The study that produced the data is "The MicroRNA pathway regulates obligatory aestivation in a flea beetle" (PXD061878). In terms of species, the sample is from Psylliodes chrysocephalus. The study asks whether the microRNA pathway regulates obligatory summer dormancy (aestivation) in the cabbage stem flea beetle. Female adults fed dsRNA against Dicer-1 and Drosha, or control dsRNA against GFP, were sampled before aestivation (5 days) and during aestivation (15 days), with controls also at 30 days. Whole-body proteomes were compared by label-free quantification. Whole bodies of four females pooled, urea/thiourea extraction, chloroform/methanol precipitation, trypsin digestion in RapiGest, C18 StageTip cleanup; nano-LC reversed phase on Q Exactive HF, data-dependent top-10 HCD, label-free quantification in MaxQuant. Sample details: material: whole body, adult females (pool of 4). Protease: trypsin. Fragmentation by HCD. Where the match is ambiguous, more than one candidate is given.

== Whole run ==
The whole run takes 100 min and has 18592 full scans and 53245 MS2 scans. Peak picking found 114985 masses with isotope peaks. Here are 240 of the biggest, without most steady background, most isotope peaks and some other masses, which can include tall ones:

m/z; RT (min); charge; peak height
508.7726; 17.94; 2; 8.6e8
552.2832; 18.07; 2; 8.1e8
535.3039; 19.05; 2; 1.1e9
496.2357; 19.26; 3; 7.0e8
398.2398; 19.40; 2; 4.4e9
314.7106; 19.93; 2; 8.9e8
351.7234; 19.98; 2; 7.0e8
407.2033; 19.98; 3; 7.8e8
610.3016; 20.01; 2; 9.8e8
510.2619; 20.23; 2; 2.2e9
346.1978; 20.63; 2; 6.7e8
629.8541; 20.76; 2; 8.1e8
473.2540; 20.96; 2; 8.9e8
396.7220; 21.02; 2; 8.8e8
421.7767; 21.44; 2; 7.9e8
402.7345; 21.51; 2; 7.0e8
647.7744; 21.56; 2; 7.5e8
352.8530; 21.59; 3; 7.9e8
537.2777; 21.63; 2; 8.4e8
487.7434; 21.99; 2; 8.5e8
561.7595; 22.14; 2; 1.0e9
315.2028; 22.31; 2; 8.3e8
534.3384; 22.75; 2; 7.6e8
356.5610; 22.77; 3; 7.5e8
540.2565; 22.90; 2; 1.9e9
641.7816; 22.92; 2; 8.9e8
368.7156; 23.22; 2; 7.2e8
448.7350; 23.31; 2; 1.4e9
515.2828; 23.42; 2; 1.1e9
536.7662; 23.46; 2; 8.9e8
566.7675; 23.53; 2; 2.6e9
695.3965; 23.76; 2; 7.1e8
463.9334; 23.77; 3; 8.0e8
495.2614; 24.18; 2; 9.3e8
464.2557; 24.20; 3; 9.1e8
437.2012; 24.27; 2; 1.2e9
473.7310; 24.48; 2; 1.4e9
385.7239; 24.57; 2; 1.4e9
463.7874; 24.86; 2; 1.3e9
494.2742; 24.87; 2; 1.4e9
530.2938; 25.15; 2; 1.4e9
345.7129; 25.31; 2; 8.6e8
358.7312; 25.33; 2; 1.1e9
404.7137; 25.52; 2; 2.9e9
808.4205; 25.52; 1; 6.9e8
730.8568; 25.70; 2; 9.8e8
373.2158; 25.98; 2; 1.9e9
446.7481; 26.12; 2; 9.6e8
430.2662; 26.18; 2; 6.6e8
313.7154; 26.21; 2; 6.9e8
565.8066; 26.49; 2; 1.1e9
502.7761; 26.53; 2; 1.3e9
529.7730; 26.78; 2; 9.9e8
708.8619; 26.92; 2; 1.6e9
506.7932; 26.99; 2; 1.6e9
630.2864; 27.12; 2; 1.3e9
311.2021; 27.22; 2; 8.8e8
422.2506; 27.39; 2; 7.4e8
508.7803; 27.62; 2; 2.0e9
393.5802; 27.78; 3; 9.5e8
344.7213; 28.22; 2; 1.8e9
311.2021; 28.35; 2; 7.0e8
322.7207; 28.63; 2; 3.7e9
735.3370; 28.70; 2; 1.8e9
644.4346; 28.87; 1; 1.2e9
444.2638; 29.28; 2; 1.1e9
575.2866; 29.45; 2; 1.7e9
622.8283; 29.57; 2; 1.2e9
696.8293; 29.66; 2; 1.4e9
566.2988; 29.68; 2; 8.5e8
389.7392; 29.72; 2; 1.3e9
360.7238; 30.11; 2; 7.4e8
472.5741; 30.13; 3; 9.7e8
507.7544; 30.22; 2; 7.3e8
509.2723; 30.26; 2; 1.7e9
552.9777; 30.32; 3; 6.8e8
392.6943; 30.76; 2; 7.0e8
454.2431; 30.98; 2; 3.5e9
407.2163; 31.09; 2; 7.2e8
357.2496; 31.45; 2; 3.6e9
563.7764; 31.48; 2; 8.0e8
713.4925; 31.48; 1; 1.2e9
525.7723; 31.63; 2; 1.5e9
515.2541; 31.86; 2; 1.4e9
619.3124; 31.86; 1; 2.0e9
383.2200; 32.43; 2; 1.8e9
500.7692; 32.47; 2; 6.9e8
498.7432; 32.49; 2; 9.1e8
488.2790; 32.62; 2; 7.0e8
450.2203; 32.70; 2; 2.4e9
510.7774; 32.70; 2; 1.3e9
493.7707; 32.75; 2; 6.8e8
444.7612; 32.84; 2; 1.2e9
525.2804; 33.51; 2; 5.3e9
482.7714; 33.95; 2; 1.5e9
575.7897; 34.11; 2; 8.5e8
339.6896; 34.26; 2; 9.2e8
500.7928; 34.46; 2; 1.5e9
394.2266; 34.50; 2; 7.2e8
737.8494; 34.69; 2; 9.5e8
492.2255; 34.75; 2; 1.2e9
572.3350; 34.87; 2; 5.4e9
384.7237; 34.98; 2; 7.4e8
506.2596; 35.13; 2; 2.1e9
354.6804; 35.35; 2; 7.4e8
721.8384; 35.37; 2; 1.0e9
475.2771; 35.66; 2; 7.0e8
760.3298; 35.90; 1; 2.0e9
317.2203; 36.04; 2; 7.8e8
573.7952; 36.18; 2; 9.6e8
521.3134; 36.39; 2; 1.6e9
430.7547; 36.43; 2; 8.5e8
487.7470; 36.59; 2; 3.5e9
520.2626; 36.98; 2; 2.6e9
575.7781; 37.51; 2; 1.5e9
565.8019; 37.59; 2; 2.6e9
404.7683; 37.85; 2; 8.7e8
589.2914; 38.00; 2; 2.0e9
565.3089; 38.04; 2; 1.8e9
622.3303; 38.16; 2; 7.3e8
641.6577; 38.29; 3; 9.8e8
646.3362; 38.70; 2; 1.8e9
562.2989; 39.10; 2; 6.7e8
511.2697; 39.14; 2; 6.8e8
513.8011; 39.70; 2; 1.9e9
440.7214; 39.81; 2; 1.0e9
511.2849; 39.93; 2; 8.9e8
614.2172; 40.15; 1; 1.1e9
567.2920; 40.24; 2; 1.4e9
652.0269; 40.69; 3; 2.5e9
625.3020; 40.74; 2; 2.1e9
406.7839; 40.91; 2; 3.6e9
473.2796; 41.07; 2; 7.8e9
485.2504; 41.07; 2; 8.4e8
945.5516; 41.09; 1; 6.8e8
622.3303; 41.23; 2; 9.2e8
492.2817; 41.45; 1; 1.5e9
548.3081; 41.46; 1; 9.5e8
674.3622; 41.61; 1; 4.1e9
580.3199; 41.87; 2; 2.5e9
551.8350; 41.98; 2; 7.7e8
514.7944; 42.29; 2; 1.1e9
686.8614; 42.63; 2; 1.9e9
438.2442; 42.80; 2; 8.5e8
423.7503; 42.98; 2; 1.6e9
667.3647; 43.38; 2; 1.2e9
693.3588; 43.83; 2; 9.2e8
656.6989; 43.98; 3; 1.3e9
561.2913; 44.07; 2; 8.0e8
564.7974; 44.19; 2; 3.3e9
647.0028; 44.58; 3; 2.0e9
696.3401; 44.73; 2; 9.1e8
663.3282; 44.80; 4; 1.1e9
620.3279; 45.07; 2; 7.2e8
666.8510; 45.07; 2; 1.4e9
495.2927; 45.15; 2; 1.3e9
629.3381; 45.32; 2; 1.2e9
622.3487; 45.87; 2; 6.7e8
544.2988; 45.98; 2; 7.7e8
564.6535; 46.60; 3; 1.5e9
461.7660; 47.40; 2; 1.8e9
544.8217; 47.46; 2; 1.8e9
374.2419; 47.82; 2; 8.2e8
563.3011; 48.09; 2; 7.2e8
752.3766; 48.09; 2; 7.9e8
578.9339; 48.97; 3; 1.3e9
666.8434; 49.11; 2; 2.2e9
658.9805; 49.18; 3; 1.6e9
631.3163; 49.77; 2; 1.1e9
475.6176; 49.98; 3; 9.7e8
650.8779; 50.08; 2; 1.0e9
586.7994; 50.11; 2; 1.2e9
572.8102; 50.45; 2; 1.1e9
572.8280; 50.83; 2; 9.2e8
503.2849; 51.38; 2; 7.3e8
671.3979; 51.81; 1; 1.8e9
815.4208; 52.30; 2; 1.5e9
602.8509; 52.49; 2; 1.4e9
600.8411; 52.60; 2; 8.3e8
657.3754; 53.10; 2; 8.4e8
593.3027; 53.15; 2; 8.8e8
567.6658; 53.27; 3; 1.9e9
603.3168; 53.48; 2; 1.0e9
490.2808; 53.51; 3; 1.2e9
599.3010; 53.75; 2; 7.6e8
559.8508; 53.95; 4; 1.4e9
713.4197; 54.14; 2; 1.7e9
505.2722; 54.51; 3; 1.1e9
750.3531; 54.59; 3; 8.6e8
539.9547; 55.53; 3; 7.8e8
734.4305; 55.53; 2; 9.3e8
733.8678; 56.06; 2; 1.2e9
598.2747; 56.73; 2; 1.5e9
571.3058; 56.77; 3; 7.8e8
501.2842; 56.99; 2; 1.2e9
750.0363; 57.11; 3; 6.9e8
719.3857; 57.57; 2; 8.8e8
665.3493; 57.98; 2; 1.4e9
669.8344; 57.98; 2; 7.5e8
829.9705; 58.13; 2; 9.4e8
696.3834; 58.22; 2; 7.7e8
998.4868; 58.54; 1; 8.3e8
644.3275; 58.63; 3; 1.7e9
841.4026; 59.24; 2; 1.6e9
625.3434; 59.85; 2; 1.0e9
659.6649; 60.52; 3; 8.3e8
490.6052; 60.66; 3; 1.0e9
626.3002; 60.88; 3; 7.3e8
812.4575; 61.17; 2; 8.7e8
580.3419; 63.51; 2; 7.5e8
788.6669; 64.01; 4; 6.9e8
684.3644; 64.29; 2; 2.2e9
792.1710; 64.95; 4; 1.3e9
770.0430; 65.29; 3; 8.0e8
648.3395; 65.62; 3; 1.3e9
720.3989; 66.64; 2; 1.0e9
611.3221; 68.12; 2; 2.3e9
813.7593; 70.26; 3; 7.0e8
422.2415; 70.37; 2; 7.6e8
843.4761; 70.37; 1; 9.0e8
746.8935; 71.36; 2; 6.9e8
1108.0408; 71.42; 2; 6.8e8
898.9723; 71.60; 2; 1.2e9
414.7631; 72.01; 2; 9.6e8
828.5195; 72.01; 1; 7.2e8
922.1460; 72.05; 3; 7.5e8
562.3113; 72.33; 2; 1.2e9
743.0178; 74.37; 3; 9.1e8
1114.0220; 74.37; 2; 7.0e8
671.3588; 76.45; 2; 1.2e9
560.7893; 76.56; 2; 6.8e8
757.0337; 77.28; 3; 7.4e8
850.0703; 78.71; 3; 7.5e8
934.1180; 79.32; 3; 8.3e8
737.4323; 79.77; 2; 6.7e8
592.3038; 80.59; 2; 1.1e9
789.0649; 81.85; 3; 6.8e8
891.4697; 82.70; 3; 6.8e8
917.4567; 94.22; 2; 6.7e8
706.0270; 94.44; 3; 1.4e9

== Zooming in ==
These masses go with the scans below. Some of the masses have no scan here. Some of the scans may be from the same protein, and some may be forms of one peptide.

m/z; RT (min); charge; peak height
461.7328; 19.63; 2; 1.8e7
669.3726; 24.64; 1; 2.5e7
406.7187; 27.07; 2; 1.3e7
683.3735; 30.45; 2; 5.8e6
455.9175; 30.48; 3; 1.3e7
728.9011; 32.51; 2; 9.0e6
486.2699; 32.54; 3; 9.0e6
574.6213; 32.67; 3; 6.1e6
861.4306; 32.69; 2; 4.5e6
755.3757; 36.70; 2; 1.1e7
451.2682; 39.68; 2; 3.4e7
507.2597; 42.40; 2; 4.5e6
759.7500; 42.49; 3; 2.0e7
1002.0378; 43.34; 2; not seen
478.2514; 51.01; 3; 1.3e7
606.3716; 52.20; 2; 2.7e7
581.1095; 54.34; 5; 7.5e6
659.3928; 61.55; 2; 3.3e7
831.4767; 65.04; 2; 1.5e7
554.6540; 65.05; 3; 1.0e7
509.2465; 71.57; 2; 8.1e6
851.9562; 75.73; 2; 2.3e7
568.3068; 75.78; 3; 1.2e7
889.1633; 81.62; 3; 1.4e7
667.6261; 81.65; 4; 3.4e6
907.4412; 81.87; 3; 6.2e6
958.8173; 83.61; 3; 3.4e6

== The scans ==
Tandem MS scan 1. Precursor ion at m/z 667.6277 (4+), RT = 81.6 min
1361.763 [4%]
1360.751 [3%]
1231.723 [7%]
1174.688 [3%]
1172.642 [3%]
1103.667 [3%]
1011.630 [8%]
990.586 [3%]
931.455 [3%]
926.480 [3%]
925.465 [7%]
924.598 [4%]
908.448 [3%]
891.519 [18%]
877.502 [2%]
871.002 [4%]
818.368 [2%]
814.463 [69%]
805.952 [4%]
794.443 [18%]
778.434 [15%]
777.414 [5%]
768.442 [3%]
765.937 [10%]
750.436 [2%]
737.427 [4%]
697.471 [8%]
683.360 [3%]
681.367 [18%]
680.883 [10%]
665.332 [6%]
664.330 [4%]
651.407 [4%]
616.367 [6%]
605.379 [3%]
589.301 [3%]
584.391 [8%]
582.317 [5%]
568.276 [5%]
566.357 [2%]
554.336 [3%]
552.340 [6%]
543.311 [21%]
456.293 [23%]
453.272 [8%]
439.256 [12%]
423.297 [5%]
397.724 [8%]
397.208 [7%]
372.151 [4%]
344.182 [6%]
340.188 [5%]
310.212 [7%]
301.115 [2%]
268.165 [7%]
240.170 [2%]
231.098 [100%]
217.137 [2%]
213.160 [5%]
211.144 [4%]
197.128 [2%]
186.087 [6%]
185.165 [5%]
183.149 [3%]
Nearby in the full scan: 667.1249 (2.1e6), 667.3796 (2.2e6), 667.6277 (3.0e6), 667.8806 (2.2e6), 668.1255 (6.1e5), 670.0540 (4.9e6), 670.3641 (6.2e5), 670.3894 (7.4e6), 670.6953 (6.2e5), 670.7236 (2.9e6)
Top hit: NADAPVILMIPGIEGYSNILKPLAR isolated at M+2
Reliability: 0.99
Also possible: none close
Protein: Uncharacterized protein (PSYICH_LOCUS4384, A0A9P0CR35)
Peak labels: internal IP-CO 183.15; internal VI-CO 185.17; b2+ 186.09; internal PV 197.13; internal IP 211.14; internal VI 213.16; internal APV 268.17; b3+ 301.12; internal PVI 310.21; b4+ 372.15; internal PGIE 397.21; internal PVIL 423.30; y4+ 456.29; y15+++ 543.31; internal PVILM 554.34; b6+ 568.28; y5+ 584.39; y11++ 616.37; b7-NH3+ 664.33; b7-NH3+ M+1 665.33; y12++ 680.88; b7+ 681.37; y6+ 697.47; y13++ 737.43; y14++ 765.94; b8-NH3+ 777.41; b8+ 794.44; y15-NH3++ 805.95; y15++ 814.46; y16++ 871.00; b9-NH3+ 908.45; y8+ 924.60; y9+ 1011.63; y10+ 1174.69; y11+ 1231.72; y12+ 1360.75; y12+ M+1 1361.76

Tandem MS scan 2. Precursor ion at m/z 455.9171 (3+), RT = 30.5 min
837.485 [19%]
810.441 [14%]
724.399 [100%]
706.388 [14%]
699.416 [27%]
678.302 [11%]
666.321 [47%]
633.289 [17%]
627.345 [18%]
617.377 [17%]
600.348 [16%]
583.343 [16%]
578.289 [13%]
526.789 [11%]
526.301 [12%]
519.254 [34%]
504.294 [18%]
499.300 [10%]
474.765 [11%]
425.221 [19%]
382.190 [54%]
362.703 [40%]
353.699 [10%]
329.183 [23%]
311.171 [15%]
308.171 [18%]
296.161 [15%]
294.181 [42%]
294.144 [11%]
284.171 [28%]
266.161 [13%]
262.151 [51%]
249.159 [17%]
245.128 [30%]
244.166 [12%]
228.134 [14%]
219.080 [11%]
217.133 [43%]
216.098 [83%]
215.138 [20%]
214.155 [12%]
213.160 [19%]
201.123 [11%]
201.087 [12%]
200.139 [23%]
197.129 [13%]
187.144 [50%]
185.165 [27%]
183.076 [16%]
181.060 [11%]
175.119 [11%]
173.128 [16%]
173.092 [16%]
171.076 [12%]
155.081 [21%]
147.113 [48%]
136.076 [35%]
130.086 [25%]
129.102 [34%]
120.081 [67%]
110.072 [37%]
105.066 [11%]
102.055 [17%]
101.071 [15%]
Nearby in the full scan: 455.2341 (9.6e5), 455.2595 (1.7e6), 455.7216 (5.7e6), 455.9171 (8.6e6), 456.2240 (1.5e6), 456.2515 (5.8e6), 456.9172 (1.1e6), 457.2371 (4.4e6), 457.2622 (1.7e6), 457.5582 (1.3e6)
Top hit: EALSQLPTLEHK
Reliability: 0.99
Also possible: none close
Protein: Uncharacterized protein (PSYICH_LOCUS4384, A0A9P0CR35)
Peak labels: imm Q 101.07; a1+ 102.06; imm H 110.07; y1-H2O+ 129.10; y1-NH3+ 130.09; y1+ 147.11; a2+ 173.09; b2-H2O+ 183.08; b2+ 201.09; y2-H2O+ 266.16; y2+ 284.17; b3-H2O+ 296.16; internal LSQ-H2O 311.17; internal LSQ 329.18; y6-H2O++ 353.70; y6++ 362.70; y8-NH3++ 474.77; y4+ 526.30; y9++ 526.79; internal PTLEH 578.29; y5+ 627.35; y6-H2O+ 706.39; y6+ 724.40; y7+ 837.49

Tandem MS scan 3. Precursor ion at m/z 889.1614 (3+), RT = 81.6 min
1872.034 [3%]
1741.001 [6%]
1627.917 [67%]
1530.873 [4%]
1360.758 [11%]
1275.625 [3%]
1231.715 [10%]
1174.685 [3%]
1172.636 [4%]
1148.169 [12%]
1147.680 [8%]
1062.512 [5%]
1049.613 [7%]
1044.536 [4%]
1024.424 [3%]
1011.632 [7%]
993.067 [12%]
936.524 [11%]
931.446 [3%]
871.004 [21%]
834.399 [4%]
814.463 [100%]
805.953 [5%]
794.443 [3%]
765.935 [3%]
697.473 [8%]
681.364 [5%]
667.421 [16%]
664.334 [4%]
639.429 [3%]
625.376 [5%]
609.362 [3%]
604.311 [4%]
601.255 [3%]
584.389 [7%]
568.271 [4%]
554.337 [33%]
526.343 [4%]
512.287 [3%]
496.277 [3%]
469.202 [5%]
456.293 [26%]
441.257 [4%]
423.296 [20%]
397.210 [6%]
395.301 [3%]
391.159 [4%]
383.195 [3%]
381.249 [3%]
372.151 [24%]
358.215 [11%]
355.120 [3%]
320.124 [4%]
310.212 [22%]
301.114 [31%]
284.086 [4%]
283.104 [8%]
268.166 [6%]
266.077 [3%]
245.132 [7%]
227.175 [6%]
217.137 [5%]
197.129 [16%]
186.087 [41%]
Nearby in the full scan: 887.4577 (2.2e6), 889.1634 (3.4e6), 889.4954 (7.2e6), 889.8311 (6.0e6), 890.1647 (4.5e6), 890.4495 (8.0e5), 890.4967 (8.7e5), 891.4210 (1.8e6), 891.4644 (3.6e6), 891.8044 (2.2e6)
Top hit: NADAPVILMIPGIEGYSNILKPLAR
Reliability: 0.99
Also possible: none close
Protein: Uncharacterized protein (PSYICH_LOCUS4384, A0A9P0CR35)
Peak labels: b2+ 186.09; internal PV 197.13; internal LM-CO 217.14; internal IL 227.18; internal LM 245.13; internal APV 268.17; b3-H2O+ 283.10; b3-NH3+ 284.09; b3+ 301.11; internal PVI 310.21; internal ILM 358.22; b4+ 372.15; internal APVI 381.25; internal DAPV 383.20; internal PGIE 397.21; internal PVIL 423.30; y4+ 456.29; b5+ 469.20; internal PVILM 554.34; b6+ 568.27; y5+ 584.39; b7-NH3+ 664.33; internal PVILMI 667.42; y6+ 697.47; y14++ 765.94; b8+ 794.44; y15-NH3++ 805.95; y15++ 814.46; y16++ 871.00; y17++ 936.52; y18++ 993.07; y9+ 1011.63; y19++ 1049.61; y10+ 1174.69; y11+ 1231.72; y12+ 1360.76; y14+ 1530.87; y15+ 1627.92; y16+ 1741.00; y17+ 1872.03

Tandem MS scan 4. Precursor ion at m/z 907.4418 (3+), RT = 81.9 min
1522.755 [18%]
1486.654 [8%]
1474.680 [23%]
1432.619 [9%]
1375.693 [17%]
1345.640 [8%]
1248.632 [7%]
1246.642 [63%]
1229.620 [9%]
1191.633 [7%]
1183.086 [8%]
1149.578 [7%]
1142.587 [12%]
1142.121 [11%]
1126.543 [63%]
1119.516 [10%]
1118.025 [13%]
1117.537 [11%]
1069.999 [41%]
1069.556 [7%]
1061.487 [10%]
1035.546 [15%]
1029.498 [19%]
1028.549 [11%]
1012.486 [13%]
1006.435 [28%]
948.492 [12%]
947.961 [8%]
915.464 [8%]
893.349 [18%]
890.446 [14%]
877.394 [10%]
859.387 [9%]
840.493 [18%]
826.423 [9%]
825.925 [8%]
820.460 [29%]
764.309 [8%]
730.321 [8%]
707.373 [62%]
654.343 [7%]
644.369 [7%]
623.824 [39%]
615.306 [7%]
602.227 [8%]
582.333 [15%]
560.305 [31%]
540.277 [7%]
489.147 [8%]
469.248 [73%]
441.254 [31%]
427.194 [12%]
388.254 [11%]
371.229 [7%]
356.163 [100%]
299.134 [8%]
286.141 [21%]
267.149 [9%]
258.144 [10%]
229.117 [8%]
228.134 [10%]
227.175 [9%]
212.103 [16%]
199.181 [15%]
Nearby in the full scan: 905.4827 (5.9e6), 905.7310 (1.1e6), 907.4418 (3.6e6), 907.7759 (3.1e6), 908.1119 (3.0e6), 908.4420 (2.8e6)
Top hit: C(+39.99)VLILDEDEKFEPNSQIFGDQIK
Reliability: 0.70
Also possible: none close
Protein: Uncharacterized protein (PSYICH_LOCUS4384, A0A9P0CR35), if the peptide is right
Peak labels: internal LI-CO 199.18; internal PN 212.10; internal LI 227.18; internal LD 229.12; internal EK 258.14; internal PNS 299.13; b3+ 356.16; y3-NH3+ 371.23; y3+ 388.25; internal PNSQ 427.19; a4+ 441.25; b4+ 469.25; internal DEDE 489.15; internal PNSQI 540.28; y5+ 560.31; b5+ 582.33; y11-NH3++ 615.31; y11++ 623.82; y6+ 707.37; y7+ 820.46; y14++ 825.93; y14++ M+1 826.42; y15++ 890.45; y16++ 947.96; y17++ 1012.49; y9+ 1035.55; y18-NH3++ 1061.49; y18++ 1070.00; y19-H2O++ 1117.54; y19-NH3++ 1118.03; y19++ 1126.54; y10+ 1149.58; y20++ 1183.09; y11-NH3+ 1229.62; y11+ 1246.64; b11+ 1345.64; y12+ 1375.69; b12+ 1474.68; y13+ 1522.76

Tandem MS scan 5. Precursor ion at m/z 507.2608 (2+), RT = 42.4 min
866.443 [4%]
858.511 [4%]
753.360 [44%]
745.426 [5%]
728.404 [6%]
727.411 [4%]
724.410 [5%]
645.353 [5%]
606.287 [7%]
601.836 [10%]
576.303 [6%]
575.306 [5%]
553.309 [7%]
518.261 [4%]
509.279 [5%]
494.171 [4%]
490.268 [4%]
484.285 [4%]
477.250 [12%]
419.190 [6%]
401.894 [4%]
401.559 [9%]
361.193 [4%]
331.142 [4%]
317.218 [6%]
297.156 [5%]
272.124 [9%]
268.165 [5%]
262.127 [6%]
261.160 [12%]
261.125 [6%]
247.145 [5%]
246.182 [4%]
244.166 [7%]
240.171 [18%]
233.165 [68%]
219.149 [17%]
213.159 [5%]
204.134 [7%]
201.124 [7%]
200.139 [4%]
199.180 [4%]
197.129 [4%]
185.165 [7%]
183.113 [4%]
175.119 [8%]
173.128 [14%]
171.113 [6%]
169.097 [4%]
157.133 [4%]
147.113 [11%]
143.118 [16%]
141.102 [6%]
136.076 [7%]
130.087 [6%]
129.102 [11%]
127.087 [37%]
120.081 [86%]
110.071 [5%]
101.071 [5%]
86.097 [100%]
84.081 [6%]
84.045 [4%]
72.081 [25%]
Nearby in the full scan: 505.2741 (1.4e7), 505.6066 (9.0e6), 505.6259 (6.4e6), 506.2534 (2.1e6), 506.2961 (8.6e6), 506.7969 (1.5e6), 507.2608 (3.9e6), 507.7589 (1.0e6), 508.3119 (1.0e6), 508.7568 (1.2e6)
Top hit: FIFEC(+57.02)GIK
Reliability: 0.99
Also possible: none close
Protein: Cyclin-Q (PSYICH_LOCUS11229, A0A9P0D3F6)
Peak labels: imm E-H2O 84.05; imm K-NH3 84.08; imm L/I 86.10; imm F 120.08; y1-H2O+ 129.10; y1-NH3+ 130.09; internal GI-CO 143.12; y1+ 147.11; internal GI 171.11; a2+ 233.17; b2+ 261.16; y3+ 317.22; internal C(+57.02)GI 331.14; y4+ 477.25; internal FEC(+57.02)G 494.17; y5+ 606.29; y6+ 753.36; y7+ 866.44

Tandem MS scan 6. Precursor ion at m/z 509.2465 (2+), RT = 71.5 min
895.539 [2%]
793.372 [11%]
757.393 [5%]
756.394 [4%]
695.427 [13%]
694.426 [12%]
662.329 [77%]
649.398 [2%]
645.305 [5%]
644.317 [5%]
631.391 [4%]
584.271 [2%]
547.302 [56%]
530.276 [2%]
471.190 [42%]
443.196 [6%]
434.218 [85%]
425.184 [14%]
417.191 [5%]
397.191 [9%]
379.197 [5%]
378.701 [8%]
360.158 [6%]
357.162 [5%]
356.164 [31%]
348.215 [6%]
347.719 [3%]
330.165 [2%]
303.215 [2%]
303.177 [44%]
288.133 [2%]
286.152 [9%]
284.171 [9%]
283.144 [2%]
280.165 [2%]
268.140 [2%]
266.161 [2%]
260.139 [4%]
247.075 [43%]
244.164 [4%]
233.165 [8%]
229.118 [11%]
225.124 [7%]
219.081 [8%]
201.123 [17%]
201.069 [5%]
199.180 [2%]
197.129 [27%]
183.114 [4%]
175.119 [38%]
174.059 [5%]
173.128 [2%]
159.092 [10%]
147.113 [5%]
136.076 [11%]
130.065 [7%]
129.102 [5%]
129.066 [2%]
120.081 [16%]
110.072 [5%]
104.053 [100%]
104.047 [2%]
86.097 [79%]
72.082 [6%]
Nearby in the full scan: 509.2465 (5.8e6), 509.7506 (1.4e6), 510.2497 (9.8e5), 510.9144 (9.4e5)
Top hit: (-17.03)-QLMDLMQR
Reliability: 0.99
Also possible: none close
Protein: Uncharacterized protein (PSYICH_LOCUS4384, A0A9P0CR35)
Peak labels: imm L/I 86.10; imm M 104.05; y1+ 175.12; a2+ 197.13; internal DL-CO 201.12; internal MD-CO 219.08; b2+ 225.12; internal DL 229.12; internal MD 247.08; y2-NH3+ 286.15; y2+ 303.18; b3+ 356.16; internal LMD 360.16; y6++ 397.19; y3-NH3+ 417.19; y3+ 434.22; a4+ 443.20; b4+ 471.19; y4-NH3+ 530.28; y4+ 547.30; b5+ 584.27; y5-H2O+ 644.32; y5-NH3+ 645.31; y5+ 662.33; y6+ 793.37

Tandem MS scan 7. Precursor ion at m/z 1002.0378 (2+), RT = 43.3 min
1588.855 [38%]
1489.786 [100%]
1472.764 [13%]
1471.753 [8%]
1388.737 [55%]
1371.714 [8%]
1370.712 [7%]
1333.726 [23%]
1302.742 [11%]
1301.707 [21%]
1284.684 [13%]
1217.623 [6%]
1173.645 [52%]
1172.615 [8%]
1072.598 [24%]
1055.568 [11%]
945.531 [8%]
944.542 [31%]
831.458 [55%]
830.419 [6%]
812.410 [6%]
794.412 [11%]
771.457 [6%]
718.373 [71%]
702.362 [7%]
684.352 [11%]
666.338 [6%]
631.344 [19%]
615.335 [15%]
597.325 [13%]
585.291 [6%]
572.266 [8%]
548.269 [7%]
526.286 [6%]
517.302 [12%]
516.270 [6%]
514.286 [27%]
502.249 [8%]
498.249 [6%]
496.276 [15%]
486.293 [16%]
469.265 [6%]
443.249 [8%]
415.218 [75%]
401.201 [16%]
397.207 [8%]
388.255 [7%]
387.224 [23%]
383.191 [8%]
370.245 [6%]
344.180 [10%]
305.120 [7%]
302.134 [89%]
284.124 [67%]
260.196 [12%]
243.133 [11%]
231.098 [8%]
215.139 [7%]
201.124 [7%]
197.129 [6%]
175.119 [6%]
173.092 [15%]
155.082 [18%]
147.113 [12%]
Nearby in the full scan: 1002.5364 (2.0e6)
Top hit: ATEIVTSQTQILSNEQIK
Reliability: 0.99
Also possible: none close
Protein: Uncharacterized protein (PSYICH_LOCUS4384, A0A9P0CR35)
Peak labels: y1+ 147.11; b2-H2O+ 155.08; b2+ 173.09; internal VT 201.12; internal EI-CO 215.14; internal TE 231.10; internal EI 243.13; y2+ 260.20; b3-H2O+ 284.12; b3+ 302.13; internal TEI 344.18; y3-H2O+ 370.25; a4+ 387.22; y3+ 388.26; b4-H2O+ 397.21; b4+ 415.22; internal TEIV 443.25; a5+ 486.29; b5-H2O+ 496.28; b5+ 514.29; y4+ 517.30; b6-H2O+ 597.33; b6+ 615.34; y5+ 631.34; b7-H2O+ 684.35; b7+ 702.36; y6+ 718.37; b8-H2O+ 812.41; b8+ 830.42; y7+ 831.46; y8+ 944.54; y9-NH3+ 1055.57; y9+ 1072.60; b11+ 1172.62; y10+ 1173.65; y11-NH3+ 1284.68; y11+ 1301.71; y12-NH3+ 1371.71; y12+ 1388.74; y13-NH3+ 1472.76; y13+ 1489.79; y14+ 1588.86

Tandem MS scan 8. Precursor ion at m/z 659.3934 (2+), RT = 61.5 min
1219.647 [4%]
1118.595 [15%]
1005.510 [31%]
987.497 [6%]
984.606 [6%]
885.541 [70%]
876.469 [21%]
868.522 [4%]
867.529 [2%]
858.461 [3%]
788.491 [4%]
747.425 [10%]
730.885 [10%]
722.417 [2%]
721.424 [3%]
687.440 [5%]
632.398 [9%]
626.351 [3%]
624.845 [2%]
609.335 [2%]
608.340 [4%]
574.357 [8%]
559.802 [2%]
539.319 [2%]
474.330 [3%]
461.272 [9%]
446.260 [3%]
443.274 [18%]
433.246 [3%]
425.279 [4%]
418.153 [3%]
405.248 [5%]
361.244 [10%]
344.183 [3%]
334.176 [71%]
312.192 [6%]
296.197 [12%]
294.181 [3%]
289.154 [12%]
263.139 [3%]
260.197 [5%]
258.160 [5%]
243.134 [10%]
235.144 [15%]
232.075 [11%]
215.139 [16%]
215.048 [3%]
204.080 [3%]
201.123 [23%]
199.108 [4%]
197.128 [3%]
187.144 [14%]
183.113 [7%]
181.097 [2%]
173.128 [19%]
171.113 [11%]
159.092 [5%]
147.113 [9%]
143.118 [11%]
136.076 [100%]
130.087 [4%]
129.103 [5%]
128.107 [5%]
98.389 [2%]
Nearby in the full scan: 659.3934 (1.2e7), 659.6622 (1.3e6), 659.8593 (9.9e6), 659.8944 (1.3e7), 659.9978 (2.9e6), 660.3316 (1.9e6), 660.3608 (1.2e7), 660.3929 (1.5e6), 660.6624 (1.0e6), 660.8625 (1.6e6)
Top hit: GLYVPTIINSIK
Reliability: 0.99
Also possible: none close
Protein: Uncharacterized protein (PSYICH_LOCUS4384, A0A9P0CR35)
Peak labels: y1-H2O+ 129.10; y1-NH3+ 130.09; imm Y 136.08; a2+ 143.12; y1+ 147.11; b2+ 171.11; internal PT-H2O 181.10; internal TI-CO 187.14; internal VP 197.13; internal PT 199.11; internal TI 215.14; internal YV-CO 235.14; y2+ 260.20; internal YV 263.14; internal PTI-H2O 294.18; internal PTI 312.19; b3+ 334.18; a4+ 405.25; internal PTII 425.28; b4+ 433.25; y8++ 443.27; y4+ 461.27; internal PTIIN 539.32; y5+ 574.36; internal PTIINS 626.35; y6+ 687.44; y7+ 788.49; y8-H2O+ 867.53; y8-NH3+ 868.52; y8+ 885.54; y9+ 984.61
Likely co-fragmented peptide: VTIEEDGTITIK [z=2] - b2+ 201.12; y3+ 361.24; y4+ 474.33; y6+ 632.40; y7+ 747.43; y8+ 876.47; y9+ 1005.51; y10+ 1118.60; y11+ 1219.65

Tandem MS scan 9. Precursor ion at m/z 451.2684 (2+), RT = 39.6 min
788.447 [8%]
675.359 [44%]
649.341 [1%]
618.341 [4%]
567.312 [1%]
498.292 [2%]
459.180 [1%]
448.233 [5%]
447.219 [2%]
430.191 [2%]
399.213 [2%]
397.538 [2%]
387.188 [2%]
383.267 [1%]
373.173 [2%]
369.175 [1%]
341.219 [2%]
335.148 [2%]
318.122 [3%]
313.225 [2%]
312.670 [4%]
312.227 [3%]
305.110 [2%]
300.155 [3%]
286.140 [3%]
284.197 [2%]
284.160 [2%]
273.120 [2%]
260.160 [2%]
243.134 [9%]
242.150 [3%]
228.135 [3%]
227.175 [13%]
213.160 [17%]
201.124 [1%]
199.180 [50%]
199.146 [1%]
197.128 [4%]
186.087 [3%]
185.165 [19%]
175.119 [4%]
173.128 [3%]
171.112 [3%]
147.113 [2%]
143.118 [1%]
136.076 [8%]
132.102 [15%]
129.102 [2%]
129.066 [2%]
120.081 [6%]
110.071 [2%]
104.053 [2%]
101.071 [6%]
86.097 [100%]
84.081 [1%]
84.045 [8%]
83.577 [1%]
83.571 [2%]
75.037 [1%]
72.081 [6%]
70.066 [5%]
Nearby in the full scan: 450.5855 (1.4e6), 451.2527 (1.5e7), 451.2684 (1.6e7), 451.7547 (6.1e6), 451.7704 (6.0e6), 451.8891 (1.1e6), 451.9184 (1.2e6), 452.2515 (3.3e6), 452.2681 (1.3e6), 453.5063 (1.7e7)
Top hit: ILGGLLC(+57.02)R
Reliability: 0.99
Also possible: none close
Protein: Uncharacterized protein (PSYICH_LOCUS4384, A0A9P0CR35)
Peak labels: imm L/I 86.10; internal LG-CO 143.12; internal LG 171.11; y1+ 175.12; a2+ 199.18; b2+ 227.18; internal LGG 228.14; b3+ 284.20; a4+ 313.23; y2-NH3+ 318.12; y2+ 335.15; b4+ 341.22; y3+ 448.23; y5+ 618.34; y6+ 675.36; y7+ 788.45

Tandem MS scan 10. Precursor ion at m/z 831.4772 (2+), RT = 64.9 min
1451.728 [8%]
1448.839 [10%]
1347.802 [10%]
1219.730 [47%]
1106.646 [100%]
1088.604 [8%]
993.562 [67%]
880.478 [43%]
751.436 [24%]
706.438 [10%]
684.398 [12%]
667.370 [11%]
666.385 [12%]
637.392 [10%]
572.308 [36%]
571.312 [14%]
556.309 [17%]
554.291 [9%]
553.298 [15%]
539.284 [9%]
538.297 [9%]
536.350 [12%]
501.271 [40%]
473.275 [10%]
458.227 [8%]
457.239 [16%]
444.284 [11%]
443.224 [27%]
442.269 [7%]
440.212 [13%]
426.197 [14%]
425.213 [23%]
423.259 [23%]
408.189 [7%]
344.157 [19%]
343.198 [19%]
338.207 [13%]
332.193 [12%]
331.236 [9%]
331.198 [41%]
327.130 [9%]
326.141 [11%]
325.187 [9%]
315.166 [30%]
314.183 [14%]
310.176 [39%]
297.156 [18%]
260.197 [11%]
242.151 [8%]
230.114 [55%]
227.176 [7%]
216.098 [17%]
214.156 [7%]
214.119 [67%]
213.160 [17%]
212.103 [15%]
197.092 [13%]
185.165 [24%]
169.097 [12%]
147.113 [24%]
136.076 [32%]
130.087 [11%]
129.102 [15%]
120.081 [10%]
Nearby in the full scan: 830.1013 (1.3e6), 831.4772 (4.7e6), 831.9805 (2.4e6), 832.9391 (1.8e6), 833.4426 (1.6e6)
Top hit: VNTQILLENTLLYK
Reliability: 0.99
Also possible: none close
Protein: Uncharacterized protein (PSYICH_LOCUS4384, A0A9P0CR35)
Peak labels: y1-H2O+ 129.10; y1-NH3+ 130.09; imm Y 136.08; y1+ 147.11; b2-NH3+ 197.09; internal TQ-H2O 212.10; b2+ 214.12; internal QI-CO 214.16; internal NT 216.10; internal IL 227.18; internal TQ 230.11; internal QI 242.15; b3-H2O+ 297.16; y2+ 310.18; b3+ 315.17; internal TQI-H2O 325.19; internal TQI 343.20; internal NTQ 344.16; y3+ 423.26; b4-H2O+ 425.21; b4-NH3+ 426.20; internal NTLL 442.27; b4+ 443.22; internal NTQI 457.24; internal LENT 458.23; y4+ 536.35; b5-H2O+ 538.30; b5-NH3+ 539.28; b5+ 556.31; y5+ 637.39; y6+ 751.44; y7+ 880.48; y8+ 993.56; y9+ 1106.65; y10+ 1219.73; y12+ 1448.84

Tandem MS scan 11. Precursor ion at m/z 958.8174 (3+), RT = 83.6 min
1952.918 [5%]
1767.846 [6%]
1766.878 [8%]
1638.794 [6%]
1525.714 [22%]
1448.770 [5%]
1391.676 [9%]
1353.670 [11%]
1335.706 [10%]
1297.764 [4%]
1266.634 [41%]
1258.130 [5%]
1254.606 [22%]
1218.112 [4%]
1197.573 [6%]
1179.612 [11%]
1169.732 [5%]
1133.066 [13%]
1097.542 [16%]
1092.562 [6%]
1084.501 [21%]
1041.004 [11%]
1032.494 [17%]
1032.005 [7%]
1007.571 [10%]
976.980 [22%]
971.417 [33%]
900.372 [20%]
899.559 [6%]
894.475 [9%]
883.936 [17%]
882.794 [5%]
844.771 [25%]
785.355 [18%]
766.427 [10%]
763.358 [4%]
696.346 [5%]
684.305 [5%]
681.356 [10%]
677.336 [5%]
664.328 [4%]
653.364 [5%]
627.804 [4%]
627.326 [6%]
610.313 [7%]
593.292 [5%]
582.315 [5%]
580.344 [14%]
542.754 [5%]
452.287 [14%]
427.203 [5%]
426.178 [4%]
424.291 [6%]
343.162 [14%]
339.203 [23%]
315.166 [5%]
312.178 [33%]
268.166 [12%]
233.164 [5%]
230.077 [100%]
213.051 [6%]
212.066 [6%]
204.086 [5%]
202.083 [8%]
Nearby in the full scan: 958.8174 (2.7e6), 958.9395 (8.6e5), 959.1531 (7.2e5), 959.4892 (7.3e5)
Top hit: DNLPGLAIQWGAIGDVGLLADTQEDHR
Reliability: 0.99
Also possible: none close
Protein: Uncharacterized protein (PSYICH_LOCUS4384, A0A9P0CR35)
Peak labels: a2+ 202.08; b2-H2O+ 212.07; b2-NH3+ 213.05; b2+ 230.08; internal LPG 268.17; y2+ 312.18; a3+ 315.17; internal PGLA 339.20; b3+ 343.16; y3+ 427.20; internal PGLAI 452.29; y9++ 542.75; internal PGLAIQ 580.34; b6-NH3+ 593.29; b6+ 610.31; y11++ 627.80; a7+ 653.36; b7-NH3+ 664.33; y12++ 677.34; b7+ 681.36; y5+ 684.31; y14++ 763.36; y6+ 785.36; y17++ 883.94; y7+ 900.37; y8+ 971.42; y18++ 976.98; y19-H2O++ 1032.01; y19-NH3++ 1032.49; y19++ 1041.00; y9+ 1084.50; y20++ 1097.54; y21++ 1133.07; y10+ 1197.57; y23++ 1218.11; y11+ 1254.61; y24-NH3++ 1258.13; y24++ 1266.63; y12+ 1353.67; y14+ 1525.71; y15+ 1638.79; y17+ 1766.88; y18+ 1952.92

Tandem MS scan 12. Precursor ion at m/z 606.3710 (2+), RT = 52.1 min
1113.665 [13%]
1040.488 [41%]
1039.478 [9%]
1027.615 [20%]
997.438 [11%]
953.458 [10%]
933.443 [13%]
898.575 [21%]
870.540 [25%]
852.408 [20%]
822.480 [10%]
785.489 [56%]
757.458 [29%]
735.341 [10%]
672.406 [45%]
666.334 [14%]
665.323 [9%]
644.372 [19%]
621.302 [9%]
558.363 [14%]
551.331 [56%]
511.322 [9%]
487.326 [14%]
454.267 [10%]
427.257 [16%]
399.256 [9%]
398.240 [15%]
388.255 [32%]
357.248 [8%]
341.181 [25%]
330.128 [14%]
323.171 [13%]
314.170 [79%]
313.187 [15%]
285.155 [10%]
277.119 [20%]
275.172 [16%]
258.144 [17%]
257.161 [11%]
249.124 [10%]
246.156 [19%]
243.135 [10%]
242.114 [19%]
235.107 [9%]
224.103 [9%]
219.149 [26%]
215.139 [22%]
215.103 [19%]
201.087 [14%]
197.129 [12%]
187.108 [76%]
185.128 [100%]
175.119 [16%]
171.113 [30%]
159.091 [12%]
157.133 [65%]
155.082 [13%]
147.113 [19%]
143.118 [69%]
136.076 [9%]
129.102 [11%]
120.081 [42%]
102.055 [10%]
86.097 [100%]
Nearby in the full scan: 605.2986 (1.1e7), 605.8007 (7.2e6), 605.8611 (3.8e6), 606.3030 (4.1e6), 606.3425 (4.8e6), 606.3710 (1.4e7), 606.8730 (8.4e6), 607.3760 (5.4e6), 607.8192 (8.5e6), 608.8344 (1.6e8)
Top hit: LAEIINAVIQK
Reliability: 0.99
Also possible: none close
Protein: Uncharacterized protein (PSYICH_LOCUS4384, A0A9P0CR35)
Peak labels: imm L/I 86.10; imm E 102.06; y1-H2O+ 129.10; internal AV-CO 143.12; y1+ 147.11; a2+ 157.13; internal AV 171.11; b2+ 185.13; internal AE 201.09; internal EI-CO 215.14; internal EI 243.14; y2-H2O+ 257.16; y2-NH3+ 258.14; y2+ 275.17; internal NAV 285.16; b3+ 314.17; y3+ 388.26; internal INAV 398.24; b4+ 427.26; y4+ 487.33; y5+ 558.36; y6+ 672.41; y7+ 785.49; y8+ 898.58; y9+ 1027.62

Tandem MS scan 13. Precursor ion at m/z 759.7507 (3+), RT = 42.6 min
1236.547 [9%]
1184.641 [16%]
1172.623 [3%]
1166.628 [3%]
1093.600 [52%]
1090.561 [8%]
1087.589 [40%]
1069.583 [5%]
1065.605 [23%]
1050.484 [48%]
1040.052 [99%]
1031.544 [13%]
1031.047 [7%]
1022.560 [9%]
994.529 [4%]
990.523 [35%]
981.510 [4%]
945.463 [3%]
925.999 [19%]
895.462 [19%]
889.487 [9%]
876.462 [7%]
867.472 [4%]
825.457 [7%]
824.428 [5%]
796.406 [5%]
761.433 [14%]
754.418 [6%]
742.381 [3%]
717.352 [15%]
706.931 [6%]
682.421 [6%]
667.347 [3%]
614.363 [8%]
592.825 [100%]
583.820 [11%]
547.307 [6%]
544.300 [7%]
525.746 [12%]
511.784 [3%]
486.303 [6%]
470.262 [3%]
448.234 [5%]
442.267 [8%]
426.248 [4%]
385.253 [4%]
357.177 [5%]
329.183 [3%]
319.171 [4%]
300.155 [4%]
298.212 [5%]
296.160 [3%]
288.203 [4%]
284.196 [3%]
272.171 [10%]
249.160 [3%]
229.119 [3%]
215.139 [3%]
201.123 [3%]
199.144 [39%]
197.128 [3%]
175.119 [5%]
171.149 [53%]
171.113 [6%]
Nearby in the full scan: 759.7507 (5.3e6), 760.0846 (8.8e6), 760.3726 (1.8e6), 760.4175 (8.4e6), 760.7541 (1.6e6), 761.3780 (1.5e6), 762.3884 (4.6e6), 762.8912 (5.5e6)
Top hit: VVVEVRPENAPPTQFQTLPR
Reliability: 0.99
Also possible: none close
Protein: Uncharacterized protein (PSYICH_LOCUS4384, A0A9P0CR35)
Peak labels: a2+ 171.15; y1+ 175.12; internal TL-H2O 197.13; b2+ 199.14; internal VE-CO 201.12; internal TL 215.14; internal VE 229.12; y2+ 272.17; internal PPT 296.16; b3+ 298.21; y3+ 385.25; y4+ 486.30; b9++ 511.78; y9++ 544.30; b10++ 547.31; y10-H2O++ 583.82; y10++ 592.83; y5+ 614.36; b6+ 682.42; y6+ 761.43; y15++ 876.46; y7+ 889.49; y16++ 926.00; y17-H2O++ 981.51; b18-H2O++ 994.53; b9+ 1022.56; y18-H2O++ 1031.05; y18-NH3++ 1031.54; y18++ 1040.05; a10+ 1065.61; y9-H2O+ 1069.58; y9+ 1087.59; b10+ 1093.60; y10-H2O+ 1166.63; y10+ 1184.64

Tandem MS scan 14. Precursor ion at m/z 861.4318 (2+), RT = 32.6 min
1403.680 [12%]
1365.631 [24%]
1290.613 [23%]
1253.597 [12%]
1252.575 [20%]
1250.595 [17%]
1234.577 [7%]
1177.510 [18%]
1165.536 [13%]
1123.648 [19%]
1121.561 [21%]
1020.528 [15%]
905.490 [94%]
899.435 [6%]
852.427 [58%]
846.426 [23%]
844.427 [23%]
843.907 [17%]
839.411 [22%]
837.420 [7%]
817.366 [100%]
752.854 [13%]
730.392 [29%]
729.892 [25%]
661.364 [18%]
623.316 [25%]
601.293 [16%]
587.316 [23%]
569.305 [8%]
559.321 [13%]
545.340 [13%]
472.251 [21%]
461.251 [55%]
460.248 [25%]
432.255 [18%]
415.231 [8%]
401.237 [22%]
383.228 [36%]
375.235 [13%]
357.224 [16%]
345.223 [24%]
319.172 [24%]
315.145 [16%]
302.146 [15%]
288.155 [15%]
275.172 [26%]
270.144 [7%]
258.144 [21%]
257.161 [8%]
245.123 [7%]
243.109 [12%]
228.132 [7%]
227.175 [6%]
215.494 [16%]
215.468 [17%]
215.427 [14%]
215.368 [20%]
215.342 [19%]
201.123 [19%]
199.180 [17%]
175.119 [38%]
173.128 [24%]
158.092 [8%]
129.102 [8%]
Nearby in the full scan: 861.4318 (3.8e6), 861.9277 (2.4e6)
Top hit: SIRDETDC(+57.02)SLIIGSR
Reliability: 0.99
Also possible: none close
Protein: Uncharacterized protein (PSYICH_LOCUS4384, A0A9P0CR35)
Peak labels: y1-NH3+ 158.09; a2+ 173.13; y1+ 175.12; internal LI-CO 199.18; b2+ 201.12; internal LI 227.18; y2-NH3+ 245.12; internal IGS 258.14; y3-NH3+ 302.15; y3+ 319.17; b3+ 357.22; y4-NH3+ 415.23; y4+ 432.26; b4+ 472.25; y5+ 545.34; b5+ 601.29; y13-NH3++ 752.85; b7+ 817.37; prec-H2O++ 852.43; y8+ 905.49; y10+ 1121.56; b10+ 1177.51; y11+ 1250.60; b11+ 1290.61; y12+ 1365.63; b12+ 1403.68

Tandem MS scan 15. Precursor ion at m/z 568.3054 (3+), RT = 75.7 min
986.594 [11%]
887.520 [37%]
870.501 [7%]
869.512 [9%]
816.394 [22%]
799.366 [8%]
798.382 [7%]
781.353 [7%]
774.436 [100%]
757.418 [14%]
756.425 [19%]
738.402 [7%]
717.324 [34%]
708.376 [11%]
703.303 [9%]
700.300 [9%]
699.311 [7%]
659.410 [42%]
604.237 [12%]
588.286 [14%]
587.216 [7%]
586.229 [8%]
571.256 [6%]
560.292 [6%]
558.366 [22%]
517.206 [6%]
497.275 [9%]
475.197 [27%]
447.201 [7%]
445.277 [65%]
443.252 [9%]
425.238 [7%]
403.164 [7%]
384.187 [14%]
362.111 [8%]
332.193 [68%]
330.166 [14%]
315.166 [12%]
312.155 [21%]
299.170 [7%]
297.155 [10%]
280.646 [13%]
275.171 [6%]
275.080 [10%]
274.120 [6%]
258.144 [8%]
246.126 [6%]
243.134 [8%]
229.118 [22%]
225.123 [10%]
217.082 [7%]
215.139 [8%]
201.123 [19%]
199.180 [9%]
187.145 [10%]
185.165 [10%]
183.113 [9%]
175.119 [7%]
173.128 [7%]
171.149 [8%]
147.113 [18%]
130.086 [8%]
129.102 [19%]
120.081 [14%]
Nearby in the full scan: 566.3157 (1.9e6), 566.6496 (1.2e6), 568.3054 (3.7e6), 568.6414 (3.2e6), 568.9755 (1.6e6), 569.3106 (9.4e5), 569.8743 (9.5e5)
Top hit: LSNC(+57.02)IEVLDTLLGQK
Reliability: 0.99
Also possible: none close
Protein: Uncharacterized protein (PSYICH_LOCUS4384, A0A9P0CR35)
Peak labels: y1-H2O+ 129.10; y1-NH3+ 130.09; y1+ 147.11; a2+ 173.13; b2-H2O+ 183.11; internal TL-CO 187.15; b2+ 201.12; internal TL 215.14; internal DT 217.08; internal IE-H2O 225.12; internal EV 229.12; internal IE 243.13; internal C(+57.02)I-CO 246.13; y2-NH3+ 258.14; internal C(+57.02)I 274.12; internal NC(+57.02) 275.08; y2+ 275.17; b3-H2O+ 297.16; internal LGQ 299.17; internal LDT-H2O 312.16; b3+ 315.17; internal LDT 330.17; y3+ 332.19; internal SNC(+57.02) 362.11; internal C(+57.02)IE 403.16; internal LDTL 443.25; y4+ 445.28; a4+ 447.20; b4+ 475.20; internal NC(+57.02)IE 517.21; y5+ 558.37; b5-NH3+ 571.26; b5+ 588.29; y6+ 659.41; b6-H2O+ 699.31; b6-NH3+ 700.30; b6+ 717.32; y7-H2O+ 756.43; y7+ 774.44; b7-H2O+ 798.38; b7-NH3+ 799.37; b7+ 816.39; y8-H2O+ 869.51; y8-NH3+ 870.50; y8+ 887.52; y9+ 986.59

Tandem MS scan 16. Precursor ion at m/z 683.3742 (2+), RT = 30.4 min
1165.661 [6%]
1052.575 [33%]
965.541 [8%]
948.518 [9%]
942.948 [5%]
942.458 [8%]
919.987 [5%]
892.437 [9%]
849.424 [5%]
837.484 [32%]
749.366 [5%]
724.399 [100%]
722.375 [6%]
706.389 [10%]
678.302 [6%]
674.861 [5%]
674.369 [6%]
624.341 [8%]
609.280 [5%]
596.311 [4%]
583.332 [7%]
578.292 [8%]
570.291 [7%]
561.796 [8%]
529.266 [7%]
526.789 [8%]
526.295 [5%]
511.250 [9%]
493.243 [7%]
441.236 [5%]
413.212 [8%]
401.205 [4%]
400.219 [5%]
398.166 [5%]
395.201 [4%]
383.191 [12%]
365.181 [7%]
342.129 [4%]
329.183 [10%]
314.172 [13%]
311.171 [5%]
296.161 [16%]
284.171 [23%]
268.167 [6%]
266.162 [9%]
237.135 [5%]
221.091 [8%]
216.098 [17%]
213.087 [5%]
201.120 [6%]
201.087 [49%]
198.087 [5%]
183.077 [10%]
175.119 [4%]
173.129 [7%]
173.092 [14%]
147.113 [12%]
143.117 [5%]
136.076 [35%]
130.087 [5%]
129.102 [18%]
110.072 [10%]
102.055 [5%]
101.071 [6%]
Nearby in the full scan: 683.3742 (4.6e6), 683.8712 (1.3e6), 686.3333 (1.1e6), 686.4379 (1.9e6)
The same neutral mass as scan 2, in a different charge state and at about the same time. Recurring here: scan 2's b2+, y1+, y2+, y4+, y6+, y7+ and y9++.
Top hit: EALSQLPTLEHK
Reliability: 0.99
Also possible: none close
Protein: Uncharacterized protein (PSYICH_LOCUS4384, A0A9P0CR35)
Peak labels: imm Q 101.07; a1+ 102.06; imm H 110.07; y1-H2O+ 129.10; y1-NH3+ 130.09; y1+ 147.11; a2+ 173.09; b2-H2O+ 183.08; internal SQ-H2O 198.09; b2+ 201.09; internal SQ 216.10; y2-H2O+ 266.16; y2+ 284.17; b3-H2O+ 296.16; internal LSQ-H2O 311.17; b3+ 314.17; internal LSQ 329.18; b4-H2O+ 383.19; y3-H2O+ 395.20; internal ALSQ 400.22; b4+ 401.21; y3+ 413.21; internal PTLE 441.24; b5-H2O+ 511.25; y4+ 526.30; y9++ 526.79; b5+ 529.27; internal PTLEH 578.29; y10++ 583.33; b6-H2O+ 624.34; prec-H2O++ 674.37; prec-NH3++ 674.86; y6-H2O+ 706.39; b7-NH3+ 722.38; y6+ 724.40; y7+ 837.48; y8-NH3+ 948.52; y8+ 965.54; y9+ 1052.58; y10+ 1165.66

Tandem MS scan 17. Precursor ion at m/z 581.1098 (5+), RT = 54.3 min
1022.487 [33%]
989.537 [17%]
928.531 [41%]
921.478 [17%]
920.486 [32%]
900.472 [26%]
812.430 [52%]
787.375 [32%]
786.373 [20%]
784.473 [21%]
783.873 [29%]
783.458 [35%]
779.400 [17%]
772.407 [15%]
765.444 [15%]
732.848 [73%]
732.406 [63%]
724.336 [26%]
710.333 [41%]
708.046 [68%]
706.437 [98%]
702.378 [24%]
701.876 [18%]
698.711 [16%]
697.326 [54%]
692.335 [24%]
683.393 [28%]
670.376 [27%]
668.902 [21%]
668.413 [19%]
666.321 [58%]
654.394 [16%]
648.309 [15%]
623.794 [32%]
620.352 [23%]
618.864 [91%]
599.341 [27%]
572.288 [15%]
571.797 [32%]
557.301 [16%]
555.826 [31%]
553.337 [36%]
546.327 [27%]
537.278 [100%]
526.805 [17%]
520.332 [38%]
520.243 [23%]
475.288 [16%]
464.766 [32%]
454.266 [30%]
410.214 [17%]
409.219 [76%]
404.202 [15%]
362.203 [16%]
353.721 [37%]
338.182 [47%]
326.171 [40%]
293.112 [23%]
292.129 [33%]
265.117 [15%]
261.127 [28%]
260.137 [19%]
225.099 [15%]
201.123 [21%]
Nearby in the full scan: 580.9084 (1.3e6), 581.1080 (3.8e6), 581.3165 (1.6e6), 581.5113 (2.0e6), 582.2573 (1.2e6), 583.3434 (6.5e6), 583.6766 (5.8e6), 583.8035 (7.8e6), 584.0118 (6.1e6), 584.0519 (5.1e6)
Top hit: ALKEDLIKPLDVTAFSHNELEQAYR isolated at M+1
Reliability: 0.99
Also possible: none close
Protein: Uncharacterized protein (PSYICH_LOCUS4384, A0A9P0CR35)
Peak labels: internal PLD 326.17; y2+ 338.18; y3+ 409.22; internal KPLD 454.27; y4+ 537.28; b11++ 618.86; y10++ 623.79; y5-H2O+ 648.31; y5+ 666.32; b6+ 670.38; y11++ 697.33; b19+++ 708.05; y12-NH3++ 724.34; y12++ 732.85; b7-H2O+ 765.44; y6+ 779.40; b7+ 783.46; y8+ 1022.49

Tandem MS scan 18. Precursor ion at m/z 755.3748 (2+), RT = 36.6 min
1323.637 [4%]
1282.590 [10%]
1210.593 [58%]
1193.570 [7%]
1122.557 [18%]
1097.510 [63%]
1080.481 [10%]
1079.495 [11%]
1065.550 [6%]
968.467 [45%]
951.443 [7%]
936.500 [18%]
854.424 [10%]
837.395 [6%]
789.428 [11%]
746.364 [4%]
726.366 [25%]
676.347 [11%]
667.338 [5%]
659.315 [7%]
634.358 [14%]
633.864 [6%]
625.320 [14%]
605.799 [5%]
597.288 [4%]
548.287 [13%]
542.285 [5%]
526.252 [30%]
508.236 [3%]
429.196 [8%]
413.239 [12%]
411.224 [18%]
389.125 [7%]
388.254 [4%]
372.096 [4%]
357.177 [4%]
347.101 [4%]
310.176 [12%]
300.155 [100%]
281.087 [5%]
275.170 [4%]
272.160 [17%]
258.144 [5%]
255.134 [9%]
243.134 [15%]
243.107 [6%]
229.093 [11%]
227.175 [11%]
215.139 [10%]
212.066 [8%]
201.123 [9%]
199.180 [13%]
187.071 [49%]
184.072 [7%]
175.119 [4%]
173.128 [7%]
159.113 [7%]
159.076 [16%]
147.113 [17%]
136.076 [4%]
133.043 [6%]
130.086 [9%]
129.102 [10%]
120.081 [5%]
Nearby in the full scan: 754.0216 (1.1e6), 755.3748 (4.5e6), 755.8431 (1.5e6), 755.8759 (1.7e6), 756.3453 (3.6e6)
Top hit: DAILENQTVDTYK
Reliability: 0.99
Also possible: none close
Protein: Uncharacterized protein (PSYICH_LOCUS4384, A0A9P0CR35)
Peak labels: y1-H2O+ 129.10; y1-NH3+ 130.09; imm Y 136.08; y1+ 147.11; a2+ 159.08; internal TV-CO 173.13; b2+ 187.07; internal IL-CO 199.18; internal TV 201.12; internal LE-CO 215.14; internal IL 227.18; internal NQ 243.11; internal LE 243.13; a3+ 272.16; b3+ 300.16; y2+ 310.18; internal LEN 357.18; y3+ 411.22; b4+ 413.24; y4-H2O+ 508.24; y4+ 526.25; b5+ 542.29; y10-NH3++ 597.29; y10++ 605.80; y5+ 625.32; y6+ 726.37; prec-H2O++ 746.36; y7-NH3+ 837.40; y7+ 854.42; y8-NH3+ 951.44; y8+ 968.47; y9-H2O+ 1079.50; y9-NH3+ 1080.48; y9+ 1097.51; y10-NH3+ 1193.57; y10+ 1210.59
Likely co-fragmented peptide: NNC(+57.02)GEFLQC(+57.02)LQK [z=2] - b2+ 229.09; y2+ 275.17; y3+ 388.25; b3+ 389.13; y4+ 548.29; y5+ 676.35; y6+ 789.43; y7+ 936.50; y9+ 1122.56; y10+ 1282.59

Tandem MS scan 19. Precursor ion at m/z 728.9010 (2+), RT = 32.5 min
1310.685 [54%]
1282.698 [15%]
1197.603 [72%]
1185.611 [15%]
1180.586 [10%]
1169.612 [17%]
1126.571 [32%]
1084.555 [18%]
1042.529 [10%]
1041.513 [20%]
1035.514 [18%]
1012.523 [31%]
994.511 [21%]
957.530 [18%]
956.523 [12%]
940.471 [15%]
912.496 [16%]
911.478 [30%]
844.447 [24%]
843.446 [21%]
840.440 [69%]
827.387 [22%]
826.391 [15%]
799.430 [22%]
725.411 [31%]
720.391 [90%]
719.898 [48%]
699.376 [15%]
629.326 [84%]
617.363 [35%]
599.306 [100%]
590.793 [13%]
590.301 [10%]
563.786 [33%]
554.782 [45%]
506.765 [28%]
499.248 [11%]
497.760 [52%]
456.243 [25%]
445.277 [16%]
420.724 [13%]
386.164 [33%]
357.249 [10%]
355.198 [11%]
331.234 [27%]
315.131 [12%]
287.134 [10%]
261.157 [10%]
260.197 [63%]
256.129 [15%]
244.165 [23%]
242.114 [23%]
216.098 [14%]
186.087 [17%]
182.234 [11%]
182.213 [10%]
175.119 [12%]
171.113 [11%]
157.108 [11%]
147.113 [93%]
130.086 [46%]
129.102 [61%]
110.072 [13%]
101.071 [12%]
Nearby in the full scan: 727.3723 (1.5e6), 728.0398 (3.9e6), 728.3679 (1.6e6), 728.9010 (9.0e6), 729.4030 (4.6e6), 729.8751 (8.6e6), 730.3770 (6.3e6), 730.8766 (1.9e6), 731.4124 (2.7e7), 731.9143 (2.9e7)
Top hit: RPQMLVDATNALK
Reliability: 0.99
Also possible: none close
Protein: Uncharacterized protein (PSYICH_LOCUS4384, A0A9P0CR35)
Peak labels: imm Q 101.07; y1-H2O+ 129.10; y1-NH3+ 130.09; y1+ 147.11; internal NA 186.09; internal TN 216.10; y2+ 260.20; internal ATN 287.13; y3+ 331.23; b7++ 420.72; y4+ 445.28; b8++ 456.24; b9-H2O++ 497.76; b9++ 506.77; b10-H2O++ 554.78; b10++ 563.79; b11-H2O++ 590.30; b11-NH3++ 590.79; b11++ 599.31; y6+ 617.36; prec-H2O++ 719.90; prec-NH3++ 720.39; b6+ 725.41; b7+ 840.44; b8+ 911.48; b9-H2O+ 994.51; b9+ 1012.52; b10+ 1126.57; a11+ 1169.61; b11-NH3+ 1180.59; b11+ 1197.60; a12+ 1282.70; b12+ 1310.69

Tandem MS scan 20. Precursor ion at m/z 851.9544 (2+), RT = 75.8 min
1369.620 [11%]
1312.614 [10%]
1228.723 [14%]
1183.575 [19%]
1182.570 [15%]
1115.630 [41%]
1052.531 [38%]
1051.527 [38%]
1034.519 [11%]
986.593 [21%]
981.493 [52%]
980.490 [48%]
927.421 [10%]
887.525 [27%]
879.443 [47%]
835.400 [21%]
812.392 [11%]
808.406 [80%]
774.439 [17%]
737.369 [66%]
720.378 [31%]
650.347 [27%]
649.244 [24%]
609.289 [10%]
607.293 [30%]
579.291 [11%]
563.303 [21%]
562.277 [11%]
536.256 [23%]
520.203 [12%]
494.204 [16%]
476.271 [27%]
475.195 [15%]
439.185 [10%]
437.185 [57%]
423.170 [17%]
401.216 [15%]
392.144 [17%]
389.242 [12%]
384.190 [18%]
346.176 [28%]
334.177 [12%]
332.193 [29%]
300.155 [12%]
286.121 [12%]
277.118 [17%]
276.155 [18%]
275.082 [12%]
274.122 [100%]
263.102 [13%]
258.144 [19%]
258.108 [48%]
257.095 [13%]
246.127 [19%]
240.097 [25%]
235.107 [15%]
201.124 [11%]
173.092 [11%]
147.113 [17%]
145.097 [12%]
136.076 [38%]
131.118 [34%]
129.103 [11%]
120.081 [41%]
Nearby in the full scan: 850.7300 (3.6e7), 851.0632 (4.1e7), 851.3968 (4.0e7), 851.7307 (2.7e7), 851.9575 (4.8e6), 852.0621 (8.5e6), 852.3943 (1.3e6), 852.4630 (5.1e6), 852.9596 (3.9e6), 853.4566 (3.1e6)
Same neutral mass as scan 15, at another charge and at about the same time. Shared peaks include that scan's b2+, b4+, y1+, y3+, y7+, y8+ and y9+.
Top hit: LSNC(+57.02)IEVLDTLLGQK
Reliability: 0.90
Also possible: none close
Protein: Uncharacterized protein (PSYICH_LOCUS4384, A0A9P0CR35)
Peak labels: y1-H2O+ 129.10; y1+ 147.11; b2+ 201.12; y2-NH3+ 258.14; y3+ 332.19; b4+ 475.20; y7+ 774.44; y8+ 887.53; y9+ 986.59; y10+ 1115.63; y11+ 1228.72

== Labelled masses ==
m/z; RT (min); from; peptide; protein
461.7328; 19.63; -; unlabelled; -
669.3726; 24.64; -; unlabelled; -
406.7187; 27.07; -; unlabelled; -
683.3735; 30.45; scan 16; EALSQLPTLEHK; Uncharacterized protein (A0A9P0CR35)
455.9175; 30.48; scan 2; EALSQLPTLEHK; Uncharacterized protein (A0A9P0CR35)
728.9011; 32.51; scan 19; RPQMLVDATNALK; Uncharacterized protein (A0A9P0CR35)
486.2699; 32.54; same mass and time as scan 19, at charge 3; RPQMLVDATNALK; Uncharacterized protein (A0A9P0CR35)
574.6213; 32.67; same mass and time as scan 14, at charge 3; SIRDETDC(+57.02)SLIIGSR; Uncharacterized protein (A0A9P0CR35)
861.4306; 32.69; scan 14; SIRDETDC(+57.02)SLIIGSR; Uncharacterized protein (A0A9P0CR35)
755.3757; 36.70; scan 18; DAILENQTVDTYK; Uncharacterized protein (A0A9P0CR35)
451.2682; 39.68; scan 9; ILGGLLC(+57.02)R; Uncharacterized protein (A0A9P0CR35)
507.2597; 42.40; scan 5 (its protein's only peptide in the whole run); FIFEC(+57.02)GIK; Cyclin-Q (A0A9P0D3F6) (rests on one peptide)
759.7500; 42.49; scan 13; VVVEVRPENAPPTQFQTLPR; Uncharacterized protein (A0A9P0CR35)
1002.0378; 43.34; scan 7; ATEIVTSQTQILSNEQIK; Uncharacterized protein (A0A9P0CR35)
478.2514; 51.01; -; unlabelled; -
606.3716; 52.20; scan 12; LAEIINAVIQK; Uncharacterized protein (A0A9P0CR35)
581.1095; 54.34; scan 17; ALKEDLIKPLDVTAFSHNELEQAYR isolated at M+1; Uncharacterized protein (A0A9P0CR35)
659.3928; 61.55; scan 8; GLYVPTIINSIK; Uncharacterized protein (A0A9P0CR35)
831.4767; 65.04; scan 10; VNTQILLENTLLYK; Uncharacterized protein (A0A9P0CR35)
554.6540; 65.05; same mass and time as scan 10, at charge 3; VNTQILLENTLLYK; Uncharacterized protein (A0A9P0CR35)
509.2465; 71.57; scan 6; (-17.03)-QLMDLMQR; Uncharacterized protein (A0A9P0CR35)
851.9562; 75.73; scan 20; LSNC(+57.02)IEVLDTLLGQK; Uncharacterized protein (A0A9P0CR35)
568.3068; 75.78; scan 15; LSNC(+57.02)IEVLDTLLGQK; Uncharacterized protein (A0A9P0CR35)
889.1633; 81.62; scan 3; NADAPVILMIPGIEGYSNILKPLAR; Uncharacterized protein (A0A9P0CR35)
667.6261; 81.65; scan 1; NADAPVILMIPGIEGYSNILKPLAR isolated at M+2; Uncharacterized protein (A0A9P0CR35)
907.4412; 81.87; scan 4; C(+39.99)VLILDEDEKFEPNSQIFGDQIK (uncertain); Uncharacterized protein (A0A9P0CR35), if the peptide is right
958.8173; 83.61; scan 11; DNLPGLAIQWGAIGDVGLLADTQEDHR; Uncharacterized protein (A0A9P0CR35)

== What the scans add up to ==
- Scans 1, 2, 3, 6, 7, 8, 9, 10, 11, 12, 13, 14, 15, 16, 17, 18, 19 and 20: 15 peptides of Uncharacterized protein (PSYICH_LOCUS4384, A0A9P0CR35). These scans cover residues 980-991, 1070-1083, 1137-1151, 1155-1167, 1604-1636, 1647-1666, 1766-1778, 1840-1866, 1878-1892, 2024-2048, 2163-2174, 2178-2195, 2197-2204 and 2266-2276 of its 2276 residues. Scan 4 may belong here too.